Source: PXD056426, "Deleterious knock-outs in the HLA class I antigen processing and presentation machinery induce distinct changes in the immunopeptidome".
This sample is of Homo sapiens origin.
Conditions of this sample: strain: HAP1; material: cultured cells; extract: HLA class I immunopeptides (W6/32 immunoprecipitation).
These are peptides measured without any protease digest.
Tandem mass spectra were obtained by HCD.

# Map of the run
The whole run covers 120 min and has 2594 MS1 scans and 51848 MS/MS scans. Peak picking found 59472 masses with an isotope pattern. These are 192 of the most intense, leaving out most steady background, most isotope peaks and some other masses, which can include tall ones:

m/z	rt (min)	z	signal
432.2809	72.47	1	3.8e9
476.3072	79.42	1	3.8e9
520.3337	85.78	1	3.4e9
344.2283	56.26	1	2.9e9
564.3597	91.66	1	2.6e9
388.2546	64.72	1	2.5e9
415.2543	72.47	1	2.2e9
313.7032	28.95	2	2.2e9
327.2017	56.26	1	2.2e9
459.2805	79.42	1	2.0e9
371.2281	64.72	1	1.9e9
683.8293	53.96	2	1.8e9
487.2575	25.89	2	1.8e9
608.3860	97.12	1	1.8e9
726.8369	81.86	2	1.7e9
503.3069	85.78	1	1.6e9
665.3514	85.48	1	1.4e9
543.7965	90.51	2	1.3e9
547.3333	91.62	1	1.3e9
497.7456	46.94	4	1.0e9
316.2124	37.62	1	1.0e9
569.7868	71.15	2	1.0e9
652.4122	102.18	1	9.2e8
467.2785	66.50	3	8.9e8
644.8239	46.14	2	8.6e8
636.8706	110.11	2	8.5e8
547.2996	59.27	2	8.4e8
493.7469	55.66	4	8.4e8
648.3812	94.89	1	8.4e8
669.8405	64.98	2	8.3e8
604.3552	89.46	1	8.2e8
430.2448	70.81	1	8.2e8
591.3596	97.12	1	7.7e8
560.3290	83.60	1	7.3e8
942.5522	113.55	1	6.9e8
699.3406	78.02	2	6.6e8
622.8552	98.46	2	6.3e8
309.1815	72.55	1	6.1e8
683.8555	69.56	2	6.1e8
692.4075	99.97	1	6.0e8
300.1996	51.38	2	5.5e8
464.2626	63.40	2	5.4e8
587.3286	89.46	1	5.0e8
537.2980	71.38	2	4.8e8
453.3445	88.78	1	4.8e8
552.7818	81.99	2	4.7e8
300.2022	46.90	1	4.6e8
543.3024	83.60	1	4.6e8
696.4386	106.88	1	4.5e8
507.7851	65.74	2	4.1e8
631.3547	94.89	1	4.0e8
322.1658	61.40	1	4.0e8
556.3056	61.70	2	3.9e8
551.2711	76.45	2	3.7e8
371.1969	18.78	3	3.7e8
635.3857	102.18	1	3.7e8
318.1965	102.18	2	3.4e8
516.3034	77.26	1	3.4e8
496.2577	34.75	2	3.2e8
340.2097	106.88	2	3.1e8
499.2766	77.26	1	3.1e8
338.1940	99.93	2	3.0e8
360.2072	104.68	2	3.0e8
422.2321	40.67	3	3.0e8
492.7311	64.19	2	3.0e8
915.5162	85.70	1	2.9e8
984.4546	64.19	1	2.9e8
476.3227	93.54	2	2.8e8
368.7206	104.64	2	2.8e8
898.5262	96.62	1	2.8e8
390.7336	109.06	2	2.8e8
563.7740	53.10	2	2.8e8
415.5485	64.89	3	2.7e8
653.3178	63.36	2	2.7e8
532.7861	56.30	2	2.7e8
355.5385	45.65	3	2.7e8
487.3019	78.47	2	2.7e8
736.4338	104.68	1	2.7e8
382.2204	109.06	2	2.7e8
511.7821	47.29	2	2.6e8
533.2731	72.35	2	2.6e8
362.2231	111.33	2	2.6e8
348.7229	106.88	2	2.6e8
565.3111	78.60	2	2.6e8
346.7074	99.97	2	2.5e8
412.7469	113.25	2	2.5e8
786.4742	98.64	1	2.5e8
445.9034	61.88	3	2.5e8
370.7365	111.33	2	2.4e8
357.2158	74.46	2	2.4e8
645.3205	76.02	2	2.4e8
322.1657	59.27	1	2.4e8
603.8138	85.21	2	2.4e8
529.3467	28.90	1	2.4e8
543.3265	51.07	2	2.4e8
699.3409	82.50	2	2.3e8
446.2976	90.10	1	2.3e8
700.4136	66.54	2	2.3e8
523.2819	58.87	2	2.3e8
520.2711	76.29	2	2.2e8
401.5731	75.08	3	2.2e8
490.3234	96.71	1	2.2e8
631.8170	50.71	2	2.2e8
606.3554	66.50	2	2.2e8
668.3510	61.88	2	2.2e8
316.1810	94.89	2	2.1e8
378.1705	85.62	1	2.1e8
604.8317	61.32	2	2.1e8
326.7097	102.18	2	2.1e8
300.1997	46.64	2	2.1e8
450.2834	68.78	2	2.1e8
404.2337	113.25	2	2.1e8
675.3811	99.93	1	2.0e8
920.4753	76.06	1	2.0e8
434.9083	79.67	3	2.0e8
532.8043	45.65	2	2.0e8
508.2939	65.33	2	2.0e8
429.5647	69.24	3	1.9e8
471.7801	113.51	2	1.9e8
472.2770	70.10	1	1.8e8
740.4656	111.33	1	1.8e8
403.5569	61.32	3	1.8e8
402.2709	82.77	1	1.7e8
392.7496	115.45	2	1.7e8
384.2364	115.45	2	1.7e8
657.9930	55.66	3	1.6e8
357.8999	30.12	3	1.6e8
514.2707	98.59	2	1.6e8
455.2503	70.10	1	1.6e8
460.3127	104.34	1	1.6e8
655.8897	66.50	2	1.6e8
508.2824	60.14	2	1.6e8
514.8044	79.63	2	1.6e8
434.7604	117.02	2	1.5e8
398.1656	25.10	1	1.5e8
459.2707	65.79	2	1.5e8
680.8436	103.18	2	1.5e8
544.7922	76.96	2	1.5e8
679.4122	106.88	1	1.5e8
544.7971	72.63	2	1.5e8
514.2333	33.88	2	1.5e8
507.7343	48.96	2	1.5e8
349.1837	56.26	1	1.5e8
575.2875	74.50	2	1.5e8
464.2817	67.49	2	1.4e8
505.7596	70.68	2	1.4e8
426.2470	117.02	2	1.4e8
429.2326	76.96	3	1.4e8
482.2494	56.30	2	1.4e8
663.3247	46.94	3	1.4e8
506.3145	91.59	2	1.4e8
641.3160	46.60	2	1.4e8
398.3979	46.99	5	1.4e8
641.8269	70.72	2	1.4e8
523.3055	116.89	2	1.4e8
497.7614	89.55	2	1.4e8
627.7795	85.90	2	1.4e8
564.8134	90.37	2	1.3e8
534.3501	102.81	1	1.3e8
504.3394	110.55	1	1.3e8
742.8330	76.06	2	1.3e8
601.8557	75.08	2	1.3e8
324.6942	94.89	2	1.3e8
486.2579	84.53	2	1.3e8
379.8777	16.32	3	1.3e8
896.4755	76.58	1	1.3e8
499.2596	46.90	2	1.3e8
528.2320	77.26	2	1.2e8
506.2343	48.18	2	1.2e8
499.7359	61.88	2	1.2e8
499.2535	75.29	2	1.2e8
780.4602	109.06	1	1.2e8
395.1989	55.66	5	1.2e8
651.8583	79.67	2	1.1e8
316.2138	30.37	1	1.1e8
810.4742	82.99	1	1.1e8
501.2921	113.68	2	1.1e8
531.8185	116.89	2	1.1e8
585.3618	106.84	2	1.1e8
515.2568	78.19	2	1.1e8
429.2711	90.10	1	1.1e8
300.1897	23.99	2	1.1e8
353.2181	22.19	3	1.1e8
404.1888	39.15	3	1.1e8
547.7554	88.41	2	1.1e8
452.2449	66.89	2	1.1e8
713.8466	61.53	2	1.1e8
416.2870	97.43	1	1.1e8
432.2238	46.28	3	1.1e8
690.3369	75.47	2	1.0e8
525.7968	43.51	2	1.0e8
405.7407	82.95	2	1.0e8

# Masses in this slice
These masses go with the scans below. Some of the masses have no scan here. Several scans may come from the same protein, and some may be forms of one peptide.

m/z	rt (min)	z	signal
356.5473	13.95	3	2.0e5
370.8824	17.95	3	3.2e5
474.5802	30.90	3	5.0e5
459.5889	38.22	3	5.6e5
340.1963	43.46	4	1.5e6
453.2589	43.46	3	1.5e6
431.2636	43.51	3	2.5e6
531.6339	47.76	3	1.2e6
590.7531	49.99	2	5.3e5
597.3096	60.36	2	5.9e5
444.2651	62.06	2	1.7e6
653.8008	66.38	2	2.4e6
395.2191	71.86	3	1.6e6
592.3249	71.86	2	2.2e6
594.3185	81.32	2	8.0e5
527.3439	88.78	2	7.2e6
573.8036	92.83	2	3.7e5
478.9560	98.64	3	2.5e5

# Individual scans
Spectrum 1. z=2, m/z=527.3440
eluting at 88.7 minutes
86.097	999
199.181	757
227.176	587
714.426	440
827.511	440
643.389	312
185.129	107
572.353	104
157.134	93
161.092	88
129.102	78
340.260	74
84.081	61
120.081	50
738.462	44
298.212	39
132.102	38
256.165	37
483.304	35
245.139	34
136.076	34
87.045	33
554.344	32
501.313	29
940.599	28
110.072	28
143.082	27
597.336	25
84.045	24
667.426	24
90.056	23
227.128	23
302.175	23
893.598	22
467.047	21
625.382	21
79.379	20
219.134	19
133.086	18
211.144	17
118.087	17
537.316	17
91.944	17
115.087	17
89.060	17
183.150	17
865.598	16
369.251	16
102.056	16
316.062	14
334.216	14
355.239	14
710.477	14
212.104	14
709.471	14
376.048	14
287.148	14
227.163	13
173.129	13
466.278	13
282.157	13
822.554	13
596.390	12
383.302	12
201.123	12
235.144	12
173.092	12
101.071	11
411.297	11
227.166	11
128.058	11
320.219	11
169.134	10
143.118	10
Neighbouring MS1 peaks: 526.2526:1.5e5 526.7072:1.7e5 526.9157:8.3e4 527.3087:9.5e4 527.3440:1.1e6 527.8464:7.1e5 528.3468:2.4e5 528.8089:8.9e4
Annotated peaks: 86.097: immonium L/I; 90.056: y1; 143.082: y2-H2O; 157.134: int. LA-CO; 161.092: y2; 185.129: int. LA; 199.181: a2; 227.176: b2; 256.165: int. LAA; 298.212: int. LLA; 340.260: b3; 355.239: b7++; 369.251: int. LLAA; 383.302: a4; 411.297: b4; 501.313: y5; 572.353: y6; 643.389: y7; 709.471: b7; 714.426: y8; 822.554: b8; 827.511: y9; 865.598: a9; 893.598: b9; 940.599: y10
Putative peptide: LLLAAARLAAA
Certainty: 0.99

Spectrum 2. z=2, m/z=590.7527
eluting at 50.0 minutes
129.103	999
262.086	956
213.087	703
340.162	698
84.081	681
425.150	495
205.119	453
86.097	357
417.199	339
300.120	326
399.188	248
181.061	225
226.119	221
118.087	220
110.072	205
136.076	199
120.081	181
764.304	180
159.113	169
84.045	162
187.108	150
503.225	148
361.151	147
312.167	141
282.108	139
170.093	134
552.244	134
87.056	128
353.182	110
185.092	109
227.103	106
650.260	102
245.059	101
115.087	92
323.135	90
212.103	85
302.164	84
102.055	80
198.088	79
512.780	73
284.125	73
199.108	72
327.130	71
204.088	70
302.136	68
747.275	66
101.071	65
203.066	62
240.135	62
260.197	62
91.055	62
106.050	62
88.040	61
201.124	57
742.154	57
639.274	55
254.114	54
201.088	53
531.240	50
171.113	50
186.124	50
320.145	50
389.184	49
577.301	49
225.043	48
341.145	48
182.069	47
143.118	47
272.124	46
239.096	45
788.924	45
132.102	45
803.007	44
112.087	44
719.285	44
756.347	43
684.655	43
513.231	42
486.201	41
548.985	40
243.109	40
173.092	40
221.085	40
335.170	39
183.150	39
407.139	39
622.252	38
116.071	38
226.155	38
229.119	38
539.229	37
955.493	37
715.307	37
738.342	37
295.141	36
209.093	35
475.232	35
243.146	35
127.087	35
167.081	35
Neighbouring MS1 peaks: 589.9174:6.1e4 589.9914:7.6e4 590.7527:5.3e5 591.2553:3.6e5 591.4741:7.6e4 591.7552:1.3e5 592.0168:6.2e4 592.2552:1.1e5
Annotated peaks: 84.045: immonium Q-NH3; 87.056: a1; 88.040: immonium D; 101.071: immonium Q; 118.087: y1; 136.076: immonium Y; 187.108: y2-H2O; 198.088: b2-CH4SO; 205.119: y2; 245.059: b2-NH3; 262.086: b2; 282.108: int. PDS-H2O; 300.120: int. PDS; 302.136: y3-H2O; 320.145: y3; 327.130: int. NPD; 340.162: int. PQN; 361.151: b3-CH4SO; 389.184: int. YPQ; 399.188: y4-H2O; 407.139: b3-H2O; 417.199: y4; 425.150: b3; 503.225: int. YPQN; 513.231: y5-H2O; 531.240: y5; 552.244: int. PQNPD; 639.274: int. PQNPDS; 650.260: b5; 738.342: y7-H2O; 747.275: b6-NH3; 756.347: y7; 764.304: b6
Putative peptide: NM(ox)YPQNPDSV
Certainty: 0.99

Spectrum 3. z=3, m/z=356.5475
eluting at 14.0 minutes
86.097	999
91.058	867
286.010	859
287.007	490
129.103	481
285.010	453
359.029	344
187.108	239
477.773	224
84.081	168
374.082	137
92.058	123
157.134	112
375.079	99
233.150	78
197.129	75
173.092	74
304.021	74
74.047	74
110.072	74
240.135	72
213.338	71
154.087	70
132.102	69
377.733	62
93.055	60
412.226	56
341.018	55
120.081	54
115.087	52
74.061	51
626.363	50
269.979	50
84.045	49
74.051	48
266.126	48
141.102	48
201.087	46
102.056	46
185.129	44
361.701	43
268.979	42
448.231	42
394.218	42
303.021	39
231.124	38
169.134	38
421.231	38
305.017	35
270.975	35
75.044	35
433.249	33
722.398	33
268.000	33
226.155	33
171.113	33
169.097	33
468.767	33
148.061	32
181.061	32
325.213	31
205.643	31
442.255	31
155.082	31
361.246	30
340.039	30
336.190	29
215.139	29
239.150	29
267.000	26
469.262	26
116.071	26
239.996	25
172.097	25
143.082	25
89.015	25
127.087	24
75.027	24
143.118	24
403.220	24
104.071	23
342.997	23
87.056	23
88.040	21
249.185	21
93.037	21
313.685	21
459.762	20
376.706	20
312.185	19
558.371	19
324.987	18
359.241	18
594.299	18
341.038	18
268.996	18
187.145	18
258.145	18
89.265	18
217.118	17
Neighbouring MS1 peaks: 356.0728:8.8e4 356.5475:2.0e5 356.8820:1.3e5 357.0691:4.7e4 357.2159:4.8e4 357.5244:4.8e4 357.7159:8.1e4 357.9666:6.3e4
Annotated peaks: 74.061: immonium T; 84.045: immonium E-H2O; 84.081: immonium K-NH3; 86.097: immonium L/I; 102.056: immonium E; 110.072: immonium H; 132.102: y1; 157.134: a2; 185.129: b2; 215.139: y2-H2O; 233.150: y2; 313.685: y5++; 361.246: y3; 377.733: y6++; 394.218: int. KHQ; 433.249: y7-H2O++; 442.255: y7++; 459.762: b8-H2O++; 468.767: b8++; 469.262: y8-NH3++; 477.773: y8++; 626.363: y5
Putative peptide: LAEKHQKTL
Certainty: 0.99

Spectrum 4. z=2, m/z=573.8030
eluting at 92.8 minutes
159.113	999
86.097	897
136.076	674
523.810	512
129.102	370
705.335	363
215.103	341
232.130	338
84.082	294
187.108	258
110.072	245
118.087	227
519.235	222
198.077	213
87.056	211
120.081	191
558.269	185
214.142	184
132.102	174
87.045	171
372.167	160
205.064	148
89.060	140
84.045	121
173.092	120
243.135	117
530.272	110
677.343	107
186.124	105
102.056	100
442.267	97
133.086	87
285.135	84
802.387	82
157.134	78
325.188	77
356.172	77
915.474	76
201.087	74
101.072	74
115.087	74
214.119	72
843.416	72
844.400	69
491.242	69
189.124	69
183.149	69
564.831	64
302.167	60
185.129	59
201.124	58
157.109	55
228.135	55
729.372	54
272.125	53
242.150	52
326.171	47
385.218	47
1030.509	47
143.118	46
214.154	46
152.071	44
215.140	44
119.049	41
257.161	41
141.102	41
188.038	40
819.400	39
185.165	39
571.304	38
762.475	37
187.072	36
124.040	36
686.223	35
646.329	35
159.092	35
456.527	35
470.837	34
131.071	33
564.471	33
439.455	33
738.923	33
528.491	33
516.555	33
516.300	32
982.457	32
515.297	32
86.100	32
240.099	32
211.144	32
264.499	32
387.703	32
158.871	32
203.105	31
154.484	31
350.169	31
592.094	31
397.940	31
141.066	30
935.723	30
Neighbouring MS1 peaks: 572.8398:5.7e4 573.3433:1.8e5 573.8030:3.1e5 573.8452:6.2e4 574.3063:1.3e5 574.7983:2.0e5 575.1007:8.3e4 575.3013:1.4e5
Annotated peaks: 86.097: immonium L/I; 87.056: immonium N; 110.072: immonium H; 118.087: y1; 120.081: immonium F; 136.076: immonium Y; 159.113: a2; 183.149: int. PI-CO; 187.108: b2; 211.144: int. PI; 214.119: y2-H2O; 215.103: y2-NH3; 228.135: int. IN; 232.130: y2; 285.135: int. HF; 325.188: int. PIN; 350.169: b3; 356.172: int. AHF; 372.167: int. YAH; 442.267: y4; 519.235: int. YAHF; 530.272: a5; 558.269: b5; 677.343: a6; 705.335: b6; 802.387: b7; 915.474: b8
Putative peptide: SVYAHFPINV
Certainty: 0.95

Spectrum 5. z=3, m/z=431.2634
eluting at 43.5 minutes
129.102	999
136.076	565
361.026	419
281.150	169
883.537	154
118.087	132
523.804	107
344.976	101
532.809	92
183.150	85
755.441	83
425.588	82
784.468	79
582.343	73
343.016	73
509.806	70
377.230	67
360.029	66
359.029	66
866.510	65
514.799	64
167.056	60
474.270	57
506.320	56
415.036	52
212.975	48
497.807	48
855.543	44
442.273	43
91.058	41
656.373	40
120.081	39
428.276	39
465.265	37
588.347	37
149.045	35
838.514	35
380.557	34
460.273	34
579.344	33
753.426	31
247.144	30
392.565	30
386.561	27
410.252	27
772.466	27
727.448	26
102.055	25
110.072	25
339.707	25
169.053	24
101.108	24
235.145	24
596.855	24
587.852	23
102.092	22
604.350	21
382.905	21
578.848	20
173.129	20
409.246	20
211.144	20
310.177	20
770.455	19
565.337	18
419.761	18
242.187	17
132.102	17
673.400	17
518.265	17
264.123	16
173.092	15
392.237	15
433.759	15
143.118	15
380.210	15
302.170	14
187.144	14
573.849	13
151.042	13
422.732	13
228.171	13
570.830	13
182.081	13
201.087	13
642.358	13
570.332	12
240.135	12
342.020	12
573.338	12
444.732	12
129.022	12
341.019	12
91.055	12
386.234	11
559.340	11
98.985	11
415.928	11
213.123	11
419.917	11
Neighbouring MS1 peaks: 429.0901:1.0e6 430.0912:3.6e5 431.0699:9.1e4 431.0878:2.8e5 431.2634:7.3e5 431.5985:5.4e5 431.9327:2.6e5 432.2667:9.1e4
Annotated peaks: 101.108: a1; 102.055: immonium E; 118.087: y1; 136.076: immonium Y; 211.144: b2-NH3; 228.171: b2; 281.150: y2; 409.246: y3; 425.588: prec-NH3+++; 433.759: b8-NH3++; 442.273: b8++; 497.807: b9-NH3++; 506.320: b9++; 523.804: y9-H2O++; 532.809: y9++; 573.338: y10-H2O++; 578.848: b10-H2O++; 582.343: y10++; 587.852: b10++; 753.426: b7-NH3; 770.455: b7; 855.543: a8; 866.510: b8-NH3; 883.537: b8
Putative peptide: KVLRESGLKYV
Certainty: 0.99

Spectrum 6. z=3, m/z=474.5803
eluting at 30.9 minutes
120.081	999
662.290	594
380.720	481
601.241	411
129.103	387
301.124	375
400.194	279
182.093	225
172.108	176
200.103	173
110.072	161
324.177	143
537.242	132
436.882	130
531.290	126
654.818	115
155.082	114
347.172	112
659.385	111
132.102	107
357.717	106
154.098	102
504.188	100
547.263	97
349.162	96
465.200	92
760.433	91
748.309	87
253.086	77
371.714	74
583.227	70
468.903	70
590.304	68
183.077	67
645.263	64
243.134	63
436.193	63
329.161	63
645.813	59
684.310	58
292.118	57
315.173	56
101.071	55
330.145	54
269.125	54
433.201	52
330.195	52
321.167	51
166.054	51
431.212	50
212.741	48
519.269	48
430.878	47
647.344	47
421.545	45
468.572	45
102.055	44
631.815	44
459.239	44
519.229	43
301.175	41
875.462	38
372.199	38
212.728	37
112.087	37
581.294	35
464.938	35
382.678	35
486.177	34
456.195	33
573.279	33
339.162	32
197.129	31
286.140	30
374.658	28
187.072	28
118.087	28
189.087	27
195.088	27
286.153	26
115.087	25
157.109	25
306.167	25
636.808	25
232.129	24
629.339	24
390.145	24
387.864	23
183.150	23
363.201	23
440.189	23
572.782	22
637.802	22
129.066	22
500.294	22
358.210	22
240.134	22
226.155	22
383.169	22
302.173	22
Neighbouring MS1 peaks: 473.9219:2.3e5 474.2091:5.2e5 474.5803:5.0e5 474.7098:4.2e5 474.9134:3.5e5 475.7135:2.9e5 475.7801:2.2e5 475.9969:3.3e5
Annotated peaks: 102.055: immonium E; 112.087: immonium R-NH3; 120.081: immonium F; 132.102: y1; 243.134: y2-H2O; 269.125: b2-NH3; 286.153: b2; 330.195: y5++; 371.714: y6-H2O++; 372.199: a3; 380.720: y6++; 383.169: b3-NH3; 400.194: b3; 468.572: prec-H2O+++; 468.903: prec-NH3+++; 500.294: int. TKRN; 519.269: a4; 531.290: y4; 547.263: b4; 572.782: b9-NH3++; 581.294: b9++; 636.808: b10-H2O++; 645.263: b5-NH3; 645.813: b10++; 659.385: y5; 662.290: b5; 760.433: y6; 875.462: y7
Putative peptide: RENFDTKRNEL
Certainty: 0.99

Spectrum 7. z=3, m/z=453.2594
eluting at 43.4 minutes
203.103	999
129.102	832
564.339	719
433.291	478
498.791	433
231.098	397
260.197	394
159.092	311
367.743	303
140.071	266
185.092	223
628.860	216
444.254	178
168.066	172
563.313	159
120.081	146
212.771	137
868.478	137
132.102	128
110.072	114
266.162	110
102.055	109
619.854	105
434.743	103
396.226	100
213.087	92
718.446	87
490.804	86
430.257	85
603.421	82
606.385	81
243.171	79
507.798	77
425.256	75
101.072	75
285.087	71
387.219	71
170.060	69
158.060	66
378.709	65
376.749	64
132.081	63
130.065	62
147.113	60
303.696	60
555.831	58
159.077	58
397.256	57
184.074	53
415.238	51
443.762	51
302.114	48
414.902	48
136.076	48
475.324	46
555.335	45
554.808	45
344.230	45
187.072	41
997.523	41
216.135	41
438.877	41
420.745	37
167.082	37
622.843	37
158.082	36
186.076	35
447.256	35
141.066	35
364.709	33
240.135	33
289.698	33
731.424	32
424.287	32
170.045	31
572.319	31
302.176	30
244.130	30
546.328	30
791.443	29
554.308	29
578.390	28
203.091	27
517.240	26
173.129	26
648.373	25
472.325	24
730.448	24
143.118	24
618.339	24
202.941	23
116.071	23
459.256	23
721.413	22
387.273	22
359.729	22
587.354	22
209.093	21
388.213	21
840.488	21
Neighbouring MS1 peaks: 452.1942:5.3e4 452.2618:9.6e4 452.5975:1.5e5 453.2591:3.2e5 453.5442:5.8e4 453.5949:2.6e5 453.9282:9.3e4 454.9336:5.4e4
Annotated peaks: 102.055: immonium E; 110.072: immonium H; 120.081: immonium F; 132.102: y1; 203.103: a2; 213.087: b2-H2O; 231.098: b2; 243.171: y2-NH3; 260.197: y2; 397.256: y3; 433.291: y7++; 447.256: prec-H2O+++; 490.804: y8++; 555.335: y9-H2O++; 555.831: y9-H2O++ isotope; 564.339: y9++; 619.854: y10-H2O++; 628.860: y10++
Putative peptide: TEFDARKLHKL
Certainty: 0.99

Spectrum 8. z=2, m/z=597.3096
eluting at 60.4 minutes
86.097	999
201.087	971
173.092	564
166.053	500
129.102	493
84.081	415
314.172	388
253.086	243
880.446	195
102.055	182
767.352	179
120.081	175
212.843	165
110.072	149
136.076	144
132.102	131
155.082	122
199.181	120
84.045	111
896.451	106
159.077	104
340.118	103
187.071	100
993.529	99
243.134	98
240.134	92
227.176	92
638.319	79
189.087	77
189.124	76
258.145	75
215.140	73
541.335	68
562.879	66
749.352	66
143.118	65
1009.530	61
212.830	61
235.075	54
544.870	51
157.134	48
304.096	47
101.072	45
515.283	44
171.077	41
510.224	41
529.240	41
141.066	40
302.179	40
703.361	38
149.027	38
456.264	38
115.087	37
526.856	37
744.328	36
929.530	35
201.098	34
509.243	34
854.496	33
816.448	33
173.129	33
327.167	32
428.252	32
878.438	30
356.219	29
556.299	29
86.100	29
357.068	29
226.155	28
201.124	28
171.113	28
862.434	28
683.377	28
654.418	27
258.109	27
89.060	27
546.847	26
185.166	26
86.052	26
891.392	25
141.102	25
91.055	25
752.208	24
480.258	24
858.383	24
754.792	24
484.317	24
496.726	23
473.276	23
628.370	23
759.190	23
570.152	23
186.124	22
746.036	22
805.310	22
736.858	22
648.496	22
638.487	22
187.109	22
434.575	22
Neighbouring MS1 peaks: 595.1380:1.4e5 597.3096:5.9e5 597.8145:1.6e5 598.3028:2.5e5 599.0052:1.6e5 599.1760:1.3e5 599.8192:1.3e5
Annotated peaks: 84.045: immonium E-H2O; 84.081: immonium K-NH3; 86.097: immonium L/I; 102.055: immonium E; 143.118: int. GL-CO; 166.053: y1; 171.113: int. GL; 173.092: a2; 173.129: int. LS-CO; 186.124: int. KG; 189.087: y2-CH4SO; 199.181: int. LL-CO; 201.087: b2; 201.124: int. LS; 215.140: int. EL-CO; 227.176: int. LL; 235.075: y2-H2O; 240.134: int. EK-H2O; 243.134: int. EL; 253.086: y2; 258.145: int. EK; 314.172: b3; 340.118: y3; 356.219: int. ELL; 428.252: int. LEKG; 484.317: int. LLEK; 510.224: y5; 556.299: b5; 638.319: y6; 703.361: y7-CH4SO; 749.352: y7-H2O; 816.448: y8-CH4SO; 854.496: b8; 862.434: y8-H2O; 880.446: y8; 929.530: y9-CH4SO; 993.529: y9
Putative peptide: AELLEKGLSSM(ox)
Certainty: 0.99

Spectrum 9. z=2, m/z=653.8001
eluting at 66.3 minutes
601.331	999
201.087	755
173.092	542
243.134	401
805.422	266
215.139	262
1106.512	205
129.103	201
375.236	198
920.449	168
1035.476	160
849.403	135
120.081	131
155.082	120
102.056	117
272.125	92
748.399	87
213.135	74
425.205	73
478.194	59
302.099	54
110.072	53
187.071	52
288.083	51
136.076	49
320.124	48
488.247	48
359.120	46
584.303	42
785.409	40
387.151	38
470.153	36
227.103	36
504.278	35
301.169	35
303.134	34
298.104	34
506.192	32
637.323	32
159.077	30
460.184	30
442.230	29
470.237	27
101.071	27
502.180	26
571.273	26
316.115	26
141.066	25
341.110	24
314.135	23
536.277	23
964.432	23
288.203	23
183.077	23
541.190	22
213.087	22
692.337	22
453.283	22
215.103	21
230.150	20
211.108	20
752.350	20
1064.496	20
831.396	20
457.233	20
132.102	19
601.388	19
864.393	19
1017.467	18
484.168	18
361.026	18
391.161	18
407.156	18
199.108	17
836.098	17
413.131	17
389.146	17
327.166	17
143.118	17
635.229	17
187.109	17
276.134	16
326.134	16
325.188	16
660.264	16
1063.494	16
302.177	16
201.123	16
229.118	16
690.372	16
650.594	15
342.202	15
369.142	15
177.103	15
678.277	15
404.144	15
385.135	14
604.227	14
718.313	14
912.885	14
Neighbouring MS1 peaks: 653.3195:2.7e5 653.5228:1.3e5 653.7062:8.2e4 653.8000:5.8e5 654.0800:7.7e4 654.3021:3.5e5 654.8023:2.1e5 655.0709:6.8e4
Annotated peaks: 102.056: immonium E; 120.081: immonium F; 132.102: y1; 159.077: int. AD-CO; 173.092: a2; 183.077: b2-H2O; 187.071: int. AD; 199.108: int. PE-CO; 201.087: b2; 227.103: int. PE; 272.125: b3; 288.083: int. DDG; 288.203: y2; 298.104: int. EAD-H2O; 302.099: int. ADD; 314.135: int. PES; 316.115: int. EAD; 320.124: int. DGF; 359.120: int. ADDG; 369.142: b4-H2O; 375.236: y3; 387.151: b4; 470.237: int. PESR; 484.168: b5-H2O; 502.180: b5; 504.278: y4; 541.190: b6-H2O; 584.303: y5-NH3; 601.331: y5; 748.399: y6; 805.422: y7; 920.449: y8; 1017.467: y9-H2O; 1035.476: y9; 1106.512: y10
Putative peptide: AEADDGFPESRL
Certainty: 0.99
Probable second peptide in the scan: IEVDPDTKEM(ox)L (2+, m/z 653.32): 243.134: b2; 342.202: b3; 457.233: b4; 536.277: y4; 637.323: y5; 752.350: y6; 849.403: y7; 964.432: y8; 1063.494: y9

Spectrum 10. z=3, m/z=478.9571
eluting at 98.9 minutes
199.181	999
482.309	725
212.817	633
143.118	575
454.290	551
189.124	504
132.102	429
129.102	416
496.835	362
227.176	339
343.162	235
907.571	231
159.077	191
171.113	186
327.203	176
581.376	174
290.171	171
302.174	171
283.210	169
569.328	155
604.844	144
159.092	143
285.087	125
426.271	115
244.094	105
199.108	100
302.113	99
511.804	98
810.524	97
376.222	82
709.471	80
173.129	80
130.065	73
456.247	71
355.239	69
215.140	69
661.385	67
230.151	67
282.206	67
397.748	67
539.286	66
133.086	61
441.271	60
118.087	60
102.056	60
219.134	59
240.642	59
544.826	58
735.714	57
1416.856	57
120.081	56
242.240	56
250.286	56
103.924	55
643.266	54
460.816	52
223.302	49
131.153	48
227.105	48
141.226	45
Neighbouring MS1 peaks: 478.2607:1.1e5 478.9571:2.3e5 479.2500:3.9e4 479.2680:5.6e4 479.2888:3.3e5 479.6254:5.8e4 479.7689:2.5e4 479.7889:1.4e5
Annotated peaks: 132.102: y1; 159.092: immonium W; 171.113: int. PT-CO; 199.108: int. PT; 199.181: a2; 227.176: b2; 230.151: int. TK; 302.113: int. WD; 327.203: int. PTK; 355.239: y6++; 426.271: int. PTKV; 454.290: y8++; 482.309: y4; 511.804: y9++; 581.376: y5; 604.844: y10++; 661.385: y11++; 709.471: y6; 810.524: y7; 907.571: y8
Putative peptide: LLWDPTKVPPRL
Certainty: 0.99

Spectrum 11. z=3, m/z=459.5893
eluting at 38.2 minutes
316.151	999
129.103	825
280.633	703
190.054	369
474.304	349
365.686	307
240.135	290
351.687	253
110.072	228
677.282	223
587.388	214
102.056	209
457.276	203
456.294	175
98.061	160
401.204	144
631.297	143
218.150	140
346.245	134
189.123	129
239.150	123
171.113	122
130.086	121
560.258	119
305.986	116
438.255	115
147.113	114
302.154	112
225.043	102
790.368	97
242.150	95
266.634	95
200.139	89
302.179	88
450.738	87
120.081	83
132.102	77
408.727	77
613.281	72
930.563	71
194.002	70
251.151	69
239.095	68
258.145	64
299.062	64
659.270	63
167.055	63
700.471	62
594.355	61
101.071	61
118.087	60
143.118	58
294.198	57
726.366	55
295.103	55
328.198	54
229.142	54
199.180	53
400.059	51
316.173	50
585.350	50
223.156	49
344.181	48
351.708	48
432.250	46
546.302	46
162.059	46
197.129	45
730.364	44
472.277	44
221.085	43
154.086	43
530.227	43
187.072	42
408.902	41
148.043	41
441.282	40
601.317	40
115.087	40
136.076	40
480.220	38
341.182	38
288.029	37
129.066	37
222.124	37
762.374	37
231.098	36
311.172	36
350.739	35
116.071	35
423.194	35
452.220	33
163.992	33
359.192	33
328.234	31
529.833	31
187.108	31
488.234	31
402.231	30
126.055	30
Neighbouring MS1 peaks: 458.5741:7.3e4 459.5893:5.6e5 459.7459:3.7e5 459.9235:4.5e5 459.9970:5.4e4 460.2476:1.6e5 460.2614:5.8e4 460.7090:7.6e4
Annotated peaks: 101.071: immonium Q; 102.056: immonium E; 129.103: y1-H2O; 130.086: y1-NH3; 147.113: y1; 162.059: a1; 190.054: b1; 200.139: y2-H2O; 218.150: y2; 229.142: y4-NH3++; 294.198: y5++; 328.198: int. QKA; 328.234: y3-H2O; 341.182: int. EKT-H2O; 344.181: int. TEL; 346.245: y3; 350.739: y6++; 359.192: int. EKT; 438.255: prec-CH4SO+++; 441.282: int. IQKA; 456.294: y4-H2O; 457.276: y4-NH3; 472.277: int. KTEL; 474.304: y4; 488.234: int. EKTE; 529.833: y9++; 530.227: b4-H2O; 585.350: y10-H2O++; 587.388: y5; 594.355: y10++; 613.281: b5-CH4SO; 659.270: b5-H2O; 677.282: b5; 700.471: y6; 726.366: b6-CH4SO; 762.374: a6; 790.368: b6; 930.563: y8
Putative peptide: (ac)-M(ox)EKTELIQKAK
Certainty: 0.99

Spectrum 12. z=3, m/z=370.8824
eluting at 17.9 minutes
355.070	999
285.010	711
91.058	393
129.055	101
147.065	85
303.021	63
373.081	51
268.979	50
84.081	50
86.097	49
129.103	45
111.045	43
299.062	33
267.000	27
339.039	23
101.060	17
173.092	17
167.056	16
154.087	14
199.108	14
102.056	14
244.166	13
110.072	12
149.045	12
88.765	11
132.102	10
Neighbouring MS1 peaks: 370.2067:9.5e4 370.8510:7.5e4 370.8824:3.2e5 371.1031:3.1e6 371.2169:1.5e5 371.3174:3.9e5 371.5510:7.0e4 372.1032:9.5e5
Annotated peaks: 84.081: immonium K-NH3; 86.097: immonium L/I; 102.056: immonium E; 110.072: immonium H; 132.102: y1; 173.092: a2
Putative peptide: AEISKHAKNL
Certainty: 0.45
Other possibilities: other [0.55]

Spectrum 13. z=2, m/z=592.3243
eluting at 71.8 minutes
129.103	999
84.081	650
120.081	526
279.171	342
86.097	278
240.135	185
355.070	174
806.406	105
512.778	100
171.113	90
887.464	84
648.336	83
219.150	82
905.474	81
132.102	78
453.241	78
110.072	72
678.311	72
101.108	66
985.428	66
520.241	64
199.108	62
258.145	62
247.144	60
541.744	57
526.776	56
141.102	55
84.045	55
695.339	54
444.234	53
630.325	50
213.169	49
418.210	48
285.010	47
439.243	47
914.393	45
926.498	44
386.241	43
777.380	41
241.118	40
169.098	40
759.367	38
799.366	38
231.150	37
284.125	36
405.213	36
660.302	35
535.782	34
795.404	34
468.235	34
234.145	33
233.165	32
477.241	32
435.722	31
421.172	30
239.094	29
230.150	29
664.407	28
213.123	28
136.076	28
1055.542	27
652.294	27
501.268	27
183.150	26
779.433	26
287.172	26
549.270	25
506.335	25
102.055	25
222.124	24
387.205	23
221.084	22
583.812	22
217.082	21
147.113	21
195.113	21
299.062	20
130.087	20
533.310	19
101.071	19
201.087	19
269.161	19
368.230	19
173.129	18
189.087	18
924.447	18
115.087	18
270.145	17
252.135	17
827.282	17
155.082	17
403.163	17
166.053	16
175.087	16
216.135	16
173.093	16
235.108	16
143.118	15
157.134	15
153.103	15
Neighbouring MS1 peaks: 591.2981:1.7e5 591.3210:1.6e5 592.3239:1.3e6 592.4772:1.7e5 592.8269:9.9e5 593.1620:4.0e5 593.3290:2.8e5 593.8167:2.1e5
Annotated peaks: 84.045: immonium E-H2O; 84.081: immonium K-NH3; 86.097: immonium L/I; 101.108: a1; 102.055: immonium E; 120.081: immonium F; 132.102: y1; 230.150: a2; 240.135: b2-H2O; 241.118: b2-NH3; 258.145: b2; 269.161: int. GTK-H2O; 279.171: y2; 287.172: int. GTK; 386.241: int. GTKV; 387.205: b3-H2O; 405.213: b3; 421.172: int. FDGT; 444.234: b8-H2O++; 453.241: b8++; 506.335: y4; 520.241: b4; 526.776: b9++; 583.812: prec-NH3++; 660.302: b6-H2O; 664.407: y6; 678.311: b6; 779.433: y7; 806.406: b7; 887.464: b8-H2O; 905.474: b8; 926.498: y8; 1055.542: y9
Putative peptide: KEFDGTKVFL
Certainty: 0.99

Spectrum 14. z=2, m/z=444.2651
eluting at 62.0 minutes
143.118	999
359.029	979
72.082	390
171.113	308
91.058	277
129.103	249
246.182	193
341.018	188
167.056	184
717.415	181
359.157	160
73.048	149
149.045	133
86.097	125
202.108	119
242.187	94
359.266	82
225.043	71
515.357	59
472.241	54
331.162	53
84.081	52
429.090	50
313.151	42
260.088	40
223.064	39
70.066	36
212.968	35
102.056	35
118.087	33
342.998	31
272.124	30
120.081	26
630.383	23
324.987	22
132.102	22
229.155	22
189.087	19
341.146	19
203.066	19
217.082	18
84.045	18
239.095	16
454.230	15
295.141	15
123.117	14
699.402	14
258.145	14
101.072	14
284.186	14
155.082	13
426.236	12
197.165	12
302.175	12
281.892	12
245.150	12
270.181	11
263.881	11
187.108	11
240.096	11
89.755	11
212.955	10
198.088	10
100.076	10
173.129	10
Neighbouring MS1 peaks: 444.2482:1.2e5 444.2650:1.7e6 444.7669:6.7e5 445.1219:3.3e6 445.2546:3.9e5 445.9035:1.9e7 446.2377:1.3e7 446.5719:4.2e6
Annotated peaks: 72.082: immonium V; 84.081: immonium K-NH3; 86.097: immonium L/I; 100.076: y1-H2O; 118.087: y1; 143.118: a2; 171.113: b2; 187.108: int. VS; 203.066: int. SD; 229.155: y2-NH3; 242.187: int. IK; 246.182: y2; 258.145: b3; 260.088: int. SDG; 270.181: int. GVI; 272.124: int. DGV; 359.157: int. VSDG; 359.266: y3; 515.357: y5; 630.383: y6; 699.402: y7-H2O; 717.415: y7
Putative peptide: AVSDGVIKV
Certainty: 0.99

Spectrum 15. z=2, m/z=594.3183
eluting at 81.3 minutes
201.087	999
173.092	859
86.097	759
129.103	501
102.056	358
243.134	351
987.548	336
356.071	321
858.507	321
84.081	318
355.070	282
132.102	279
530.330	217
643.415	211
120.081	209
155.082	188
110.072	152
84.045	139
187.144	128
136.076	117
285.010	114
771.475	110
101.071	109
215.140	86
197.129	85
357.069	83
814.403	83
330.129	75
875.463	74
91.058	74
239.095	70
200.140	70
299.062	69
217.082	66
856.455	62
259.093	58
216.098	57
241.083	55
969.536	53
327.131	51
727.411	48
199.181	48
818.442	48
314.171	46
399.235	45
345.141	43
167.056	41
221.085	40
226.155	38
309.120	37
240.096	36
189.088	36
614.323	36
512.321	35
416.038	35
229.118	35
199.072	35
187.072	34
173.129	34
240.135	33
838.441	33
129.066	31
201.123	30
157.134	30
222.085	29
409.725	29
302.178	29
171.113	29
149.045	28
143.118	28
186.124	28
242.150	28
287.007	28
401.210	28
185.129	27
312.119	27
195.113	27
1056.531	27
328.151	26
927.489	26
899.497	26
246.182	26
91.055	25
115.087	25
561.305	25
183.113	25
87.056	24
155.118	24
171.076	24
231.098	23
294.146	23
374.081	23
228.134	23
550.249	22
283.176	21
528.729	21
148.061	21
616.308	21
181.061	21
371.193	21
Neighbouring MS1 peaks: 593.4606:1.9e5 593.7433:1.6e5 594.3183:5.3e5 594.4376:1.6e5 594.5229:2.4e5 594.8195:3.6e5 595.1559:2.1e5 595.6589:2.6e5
Annotated peaks: 84.045: immonium E-H2O; 86.097: immonium L/I; 101.071: immonium Q; 102.056: immonium E; 132.102: y1; 173.092: a2; 189.088: int. ES-CO; 199.072: int. ES-H2O; 201.087: b2; 216.098: int. SQ; 217.082: int. ES; 231.098: int. EE-CO; 241.083: int. EE-H2O; 242.150: int. QI; 243.134: y2-H2O; 259.093: int. EE; 312.119: b3-H2O; 327.131: int. ESQ-H2O; 330.129: b3; 345.141: int. ESQ; 399.235: int. RIE; 512.321: y4-H2O; 530.330: y4; 643.415: y5; 771.475: y6; 814.403: b7; 858.507: y7; 899.497: a8; 927.489: b8; 969.536: y8-H2O; 987.548: y8; 1056.531: b9
Putative peptide: AEESQIRIEL
Certainty: 0.99

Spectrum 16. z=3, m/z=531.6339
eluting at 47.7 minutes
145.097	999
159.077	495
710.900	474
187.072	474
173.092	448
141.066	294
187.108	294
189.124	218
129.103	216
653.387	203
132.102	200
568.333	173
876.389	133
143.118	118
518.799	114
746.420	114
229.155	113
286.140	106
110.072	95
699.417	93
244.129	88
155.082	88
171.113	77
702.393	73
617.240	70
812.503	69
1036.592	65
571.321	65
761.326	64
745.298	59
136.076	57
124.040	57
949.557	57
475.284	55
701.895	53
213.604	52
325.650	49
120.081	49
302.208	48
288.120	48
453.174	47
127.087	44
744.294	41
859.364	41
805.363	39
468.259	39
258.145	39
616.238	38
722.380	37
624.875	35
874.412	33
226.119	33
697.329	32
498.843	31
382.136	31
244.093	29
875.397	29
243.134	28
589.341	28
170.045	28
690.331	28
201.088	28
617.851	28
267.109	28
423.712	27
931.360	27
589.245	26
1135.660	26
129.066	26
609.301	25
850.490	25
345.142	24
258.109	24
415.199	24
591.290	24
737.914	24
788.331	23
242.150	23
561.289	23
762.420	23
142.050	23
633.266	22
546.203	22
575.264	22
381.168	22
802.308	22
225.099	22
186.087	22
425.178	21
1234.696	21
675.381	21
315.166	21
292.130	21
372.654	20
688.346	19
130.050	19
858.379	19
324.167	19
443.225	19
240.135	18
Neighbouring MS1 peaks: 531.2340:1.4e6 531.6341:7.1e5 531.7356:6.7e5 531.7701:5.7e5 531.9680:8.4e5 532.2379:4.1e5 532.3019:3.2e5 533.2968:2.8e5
Annotated peaks: 110.072: immonium H; 129.066: int. AG; 143.118: int. GI-CO; 145.097: a2; 155.082: b2-H2O; 159.077: int. AD-CO; 171.113: int. GI; 173.092: b2; 187.072: int. AD; 187.108: y2; 225.099: int. SH; 226.119: y3-H2O; 244.093: int. ADG; 244.129: y3; 286.140: int. DGI; 288.120: b3; 315.166: y4; 324.167: int. VSH; 345.142: b4; 443.225: y5; 475.284: y9++; 518.799: y10++; 568.333: y11++; 571.321: y6; 624.875: y12++; 653.387: y13++; 675.381: b13++; 699.417: y7; 701.895: y14-H2O++; 702.393: y14-NH3++; 710.900: y14++; 746.420: y15++; 812.503: y8; 949.557: y9; 1036.592: y10; 1135.660: y11
Putative peptide: TADGIVSHLKKQAGPA
Certainty: 0.99

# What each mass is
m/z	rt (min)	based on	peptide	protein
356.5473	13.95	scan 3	LAEKHQKTL	STAT5B (or a close relative)
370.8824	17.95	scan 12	AEISKHAKNL (only a guess)	ROCK2, if the peptide is right
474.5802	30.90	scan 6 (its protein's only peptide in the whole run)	RENFDTKRNEL	EFCAB7 (rests on one peptide)
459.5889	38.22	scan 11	(ac)-M(ox)EKTELIQKAK	YWHAQ
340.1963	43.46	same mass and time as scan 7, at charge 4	TEFDARKLHKL	CHD1 (or a close relative)
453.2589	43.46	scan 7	TEFDARKLHKL	CHD1 (or a close relative)
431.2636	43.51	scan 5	KVLRESGLKYV	BLVRB
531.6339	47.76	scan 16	TADGIVSHLKKQAGPA	PDIA3
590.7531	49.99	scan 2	NM(ox)YPQNPDSV	STAT5B
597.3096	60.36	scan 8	AELLEKGLSSM(ox)	FRYL
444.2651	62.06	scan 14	AVSDGVIKV	CFL1
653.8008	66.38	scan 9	AEADDGFPESRL	ROCK2
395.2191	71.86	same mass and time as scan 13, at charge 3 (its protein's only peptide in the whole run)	KEFDGTKVFL	NSUN6 (rests on one peptide)
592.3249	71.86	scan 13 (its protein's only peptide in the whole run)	KEFDGTKVFL	NSUN6 (rests on one peptide)
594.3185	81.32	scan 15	AEESQIRIEL	ROCK2
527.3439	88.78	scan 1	LLLAAARLAAA	PDIA3
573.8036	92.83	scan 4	SVYAHFPINV	RPL9
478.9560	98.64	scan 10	LLWDPTKVPPRL	BLVRB

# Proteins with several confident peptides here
- Scans 1 and 16: 2 peptides of Protein disulfide-isomerase A3 (PDIA3, P30101). These scans cover residues 14-24 and 120-135 of its 505 residues.
- Scans 2 and 3: 2 peptides of Signal transducer and activator of transcription 5B (STAT5B, P51692). These scans cover residues 229-237 and 741-750 of its 787 residues. 1 of the peptides could also come from a close relative.
- Scans 5 and 10: 2 peptides of Flavin reductase (NADPH) (BLVRB, P30043). These scans cover residues 114-125 and 137-147 of its 206 residues.
- Scans 9 and 15: 2 peptides of Rho-associated protein kinase 2 (ROCK2, O75116). These scans cover residues 1096-1105 and 1142-1153 of its 1388 residues. Scan 12 may belong here too.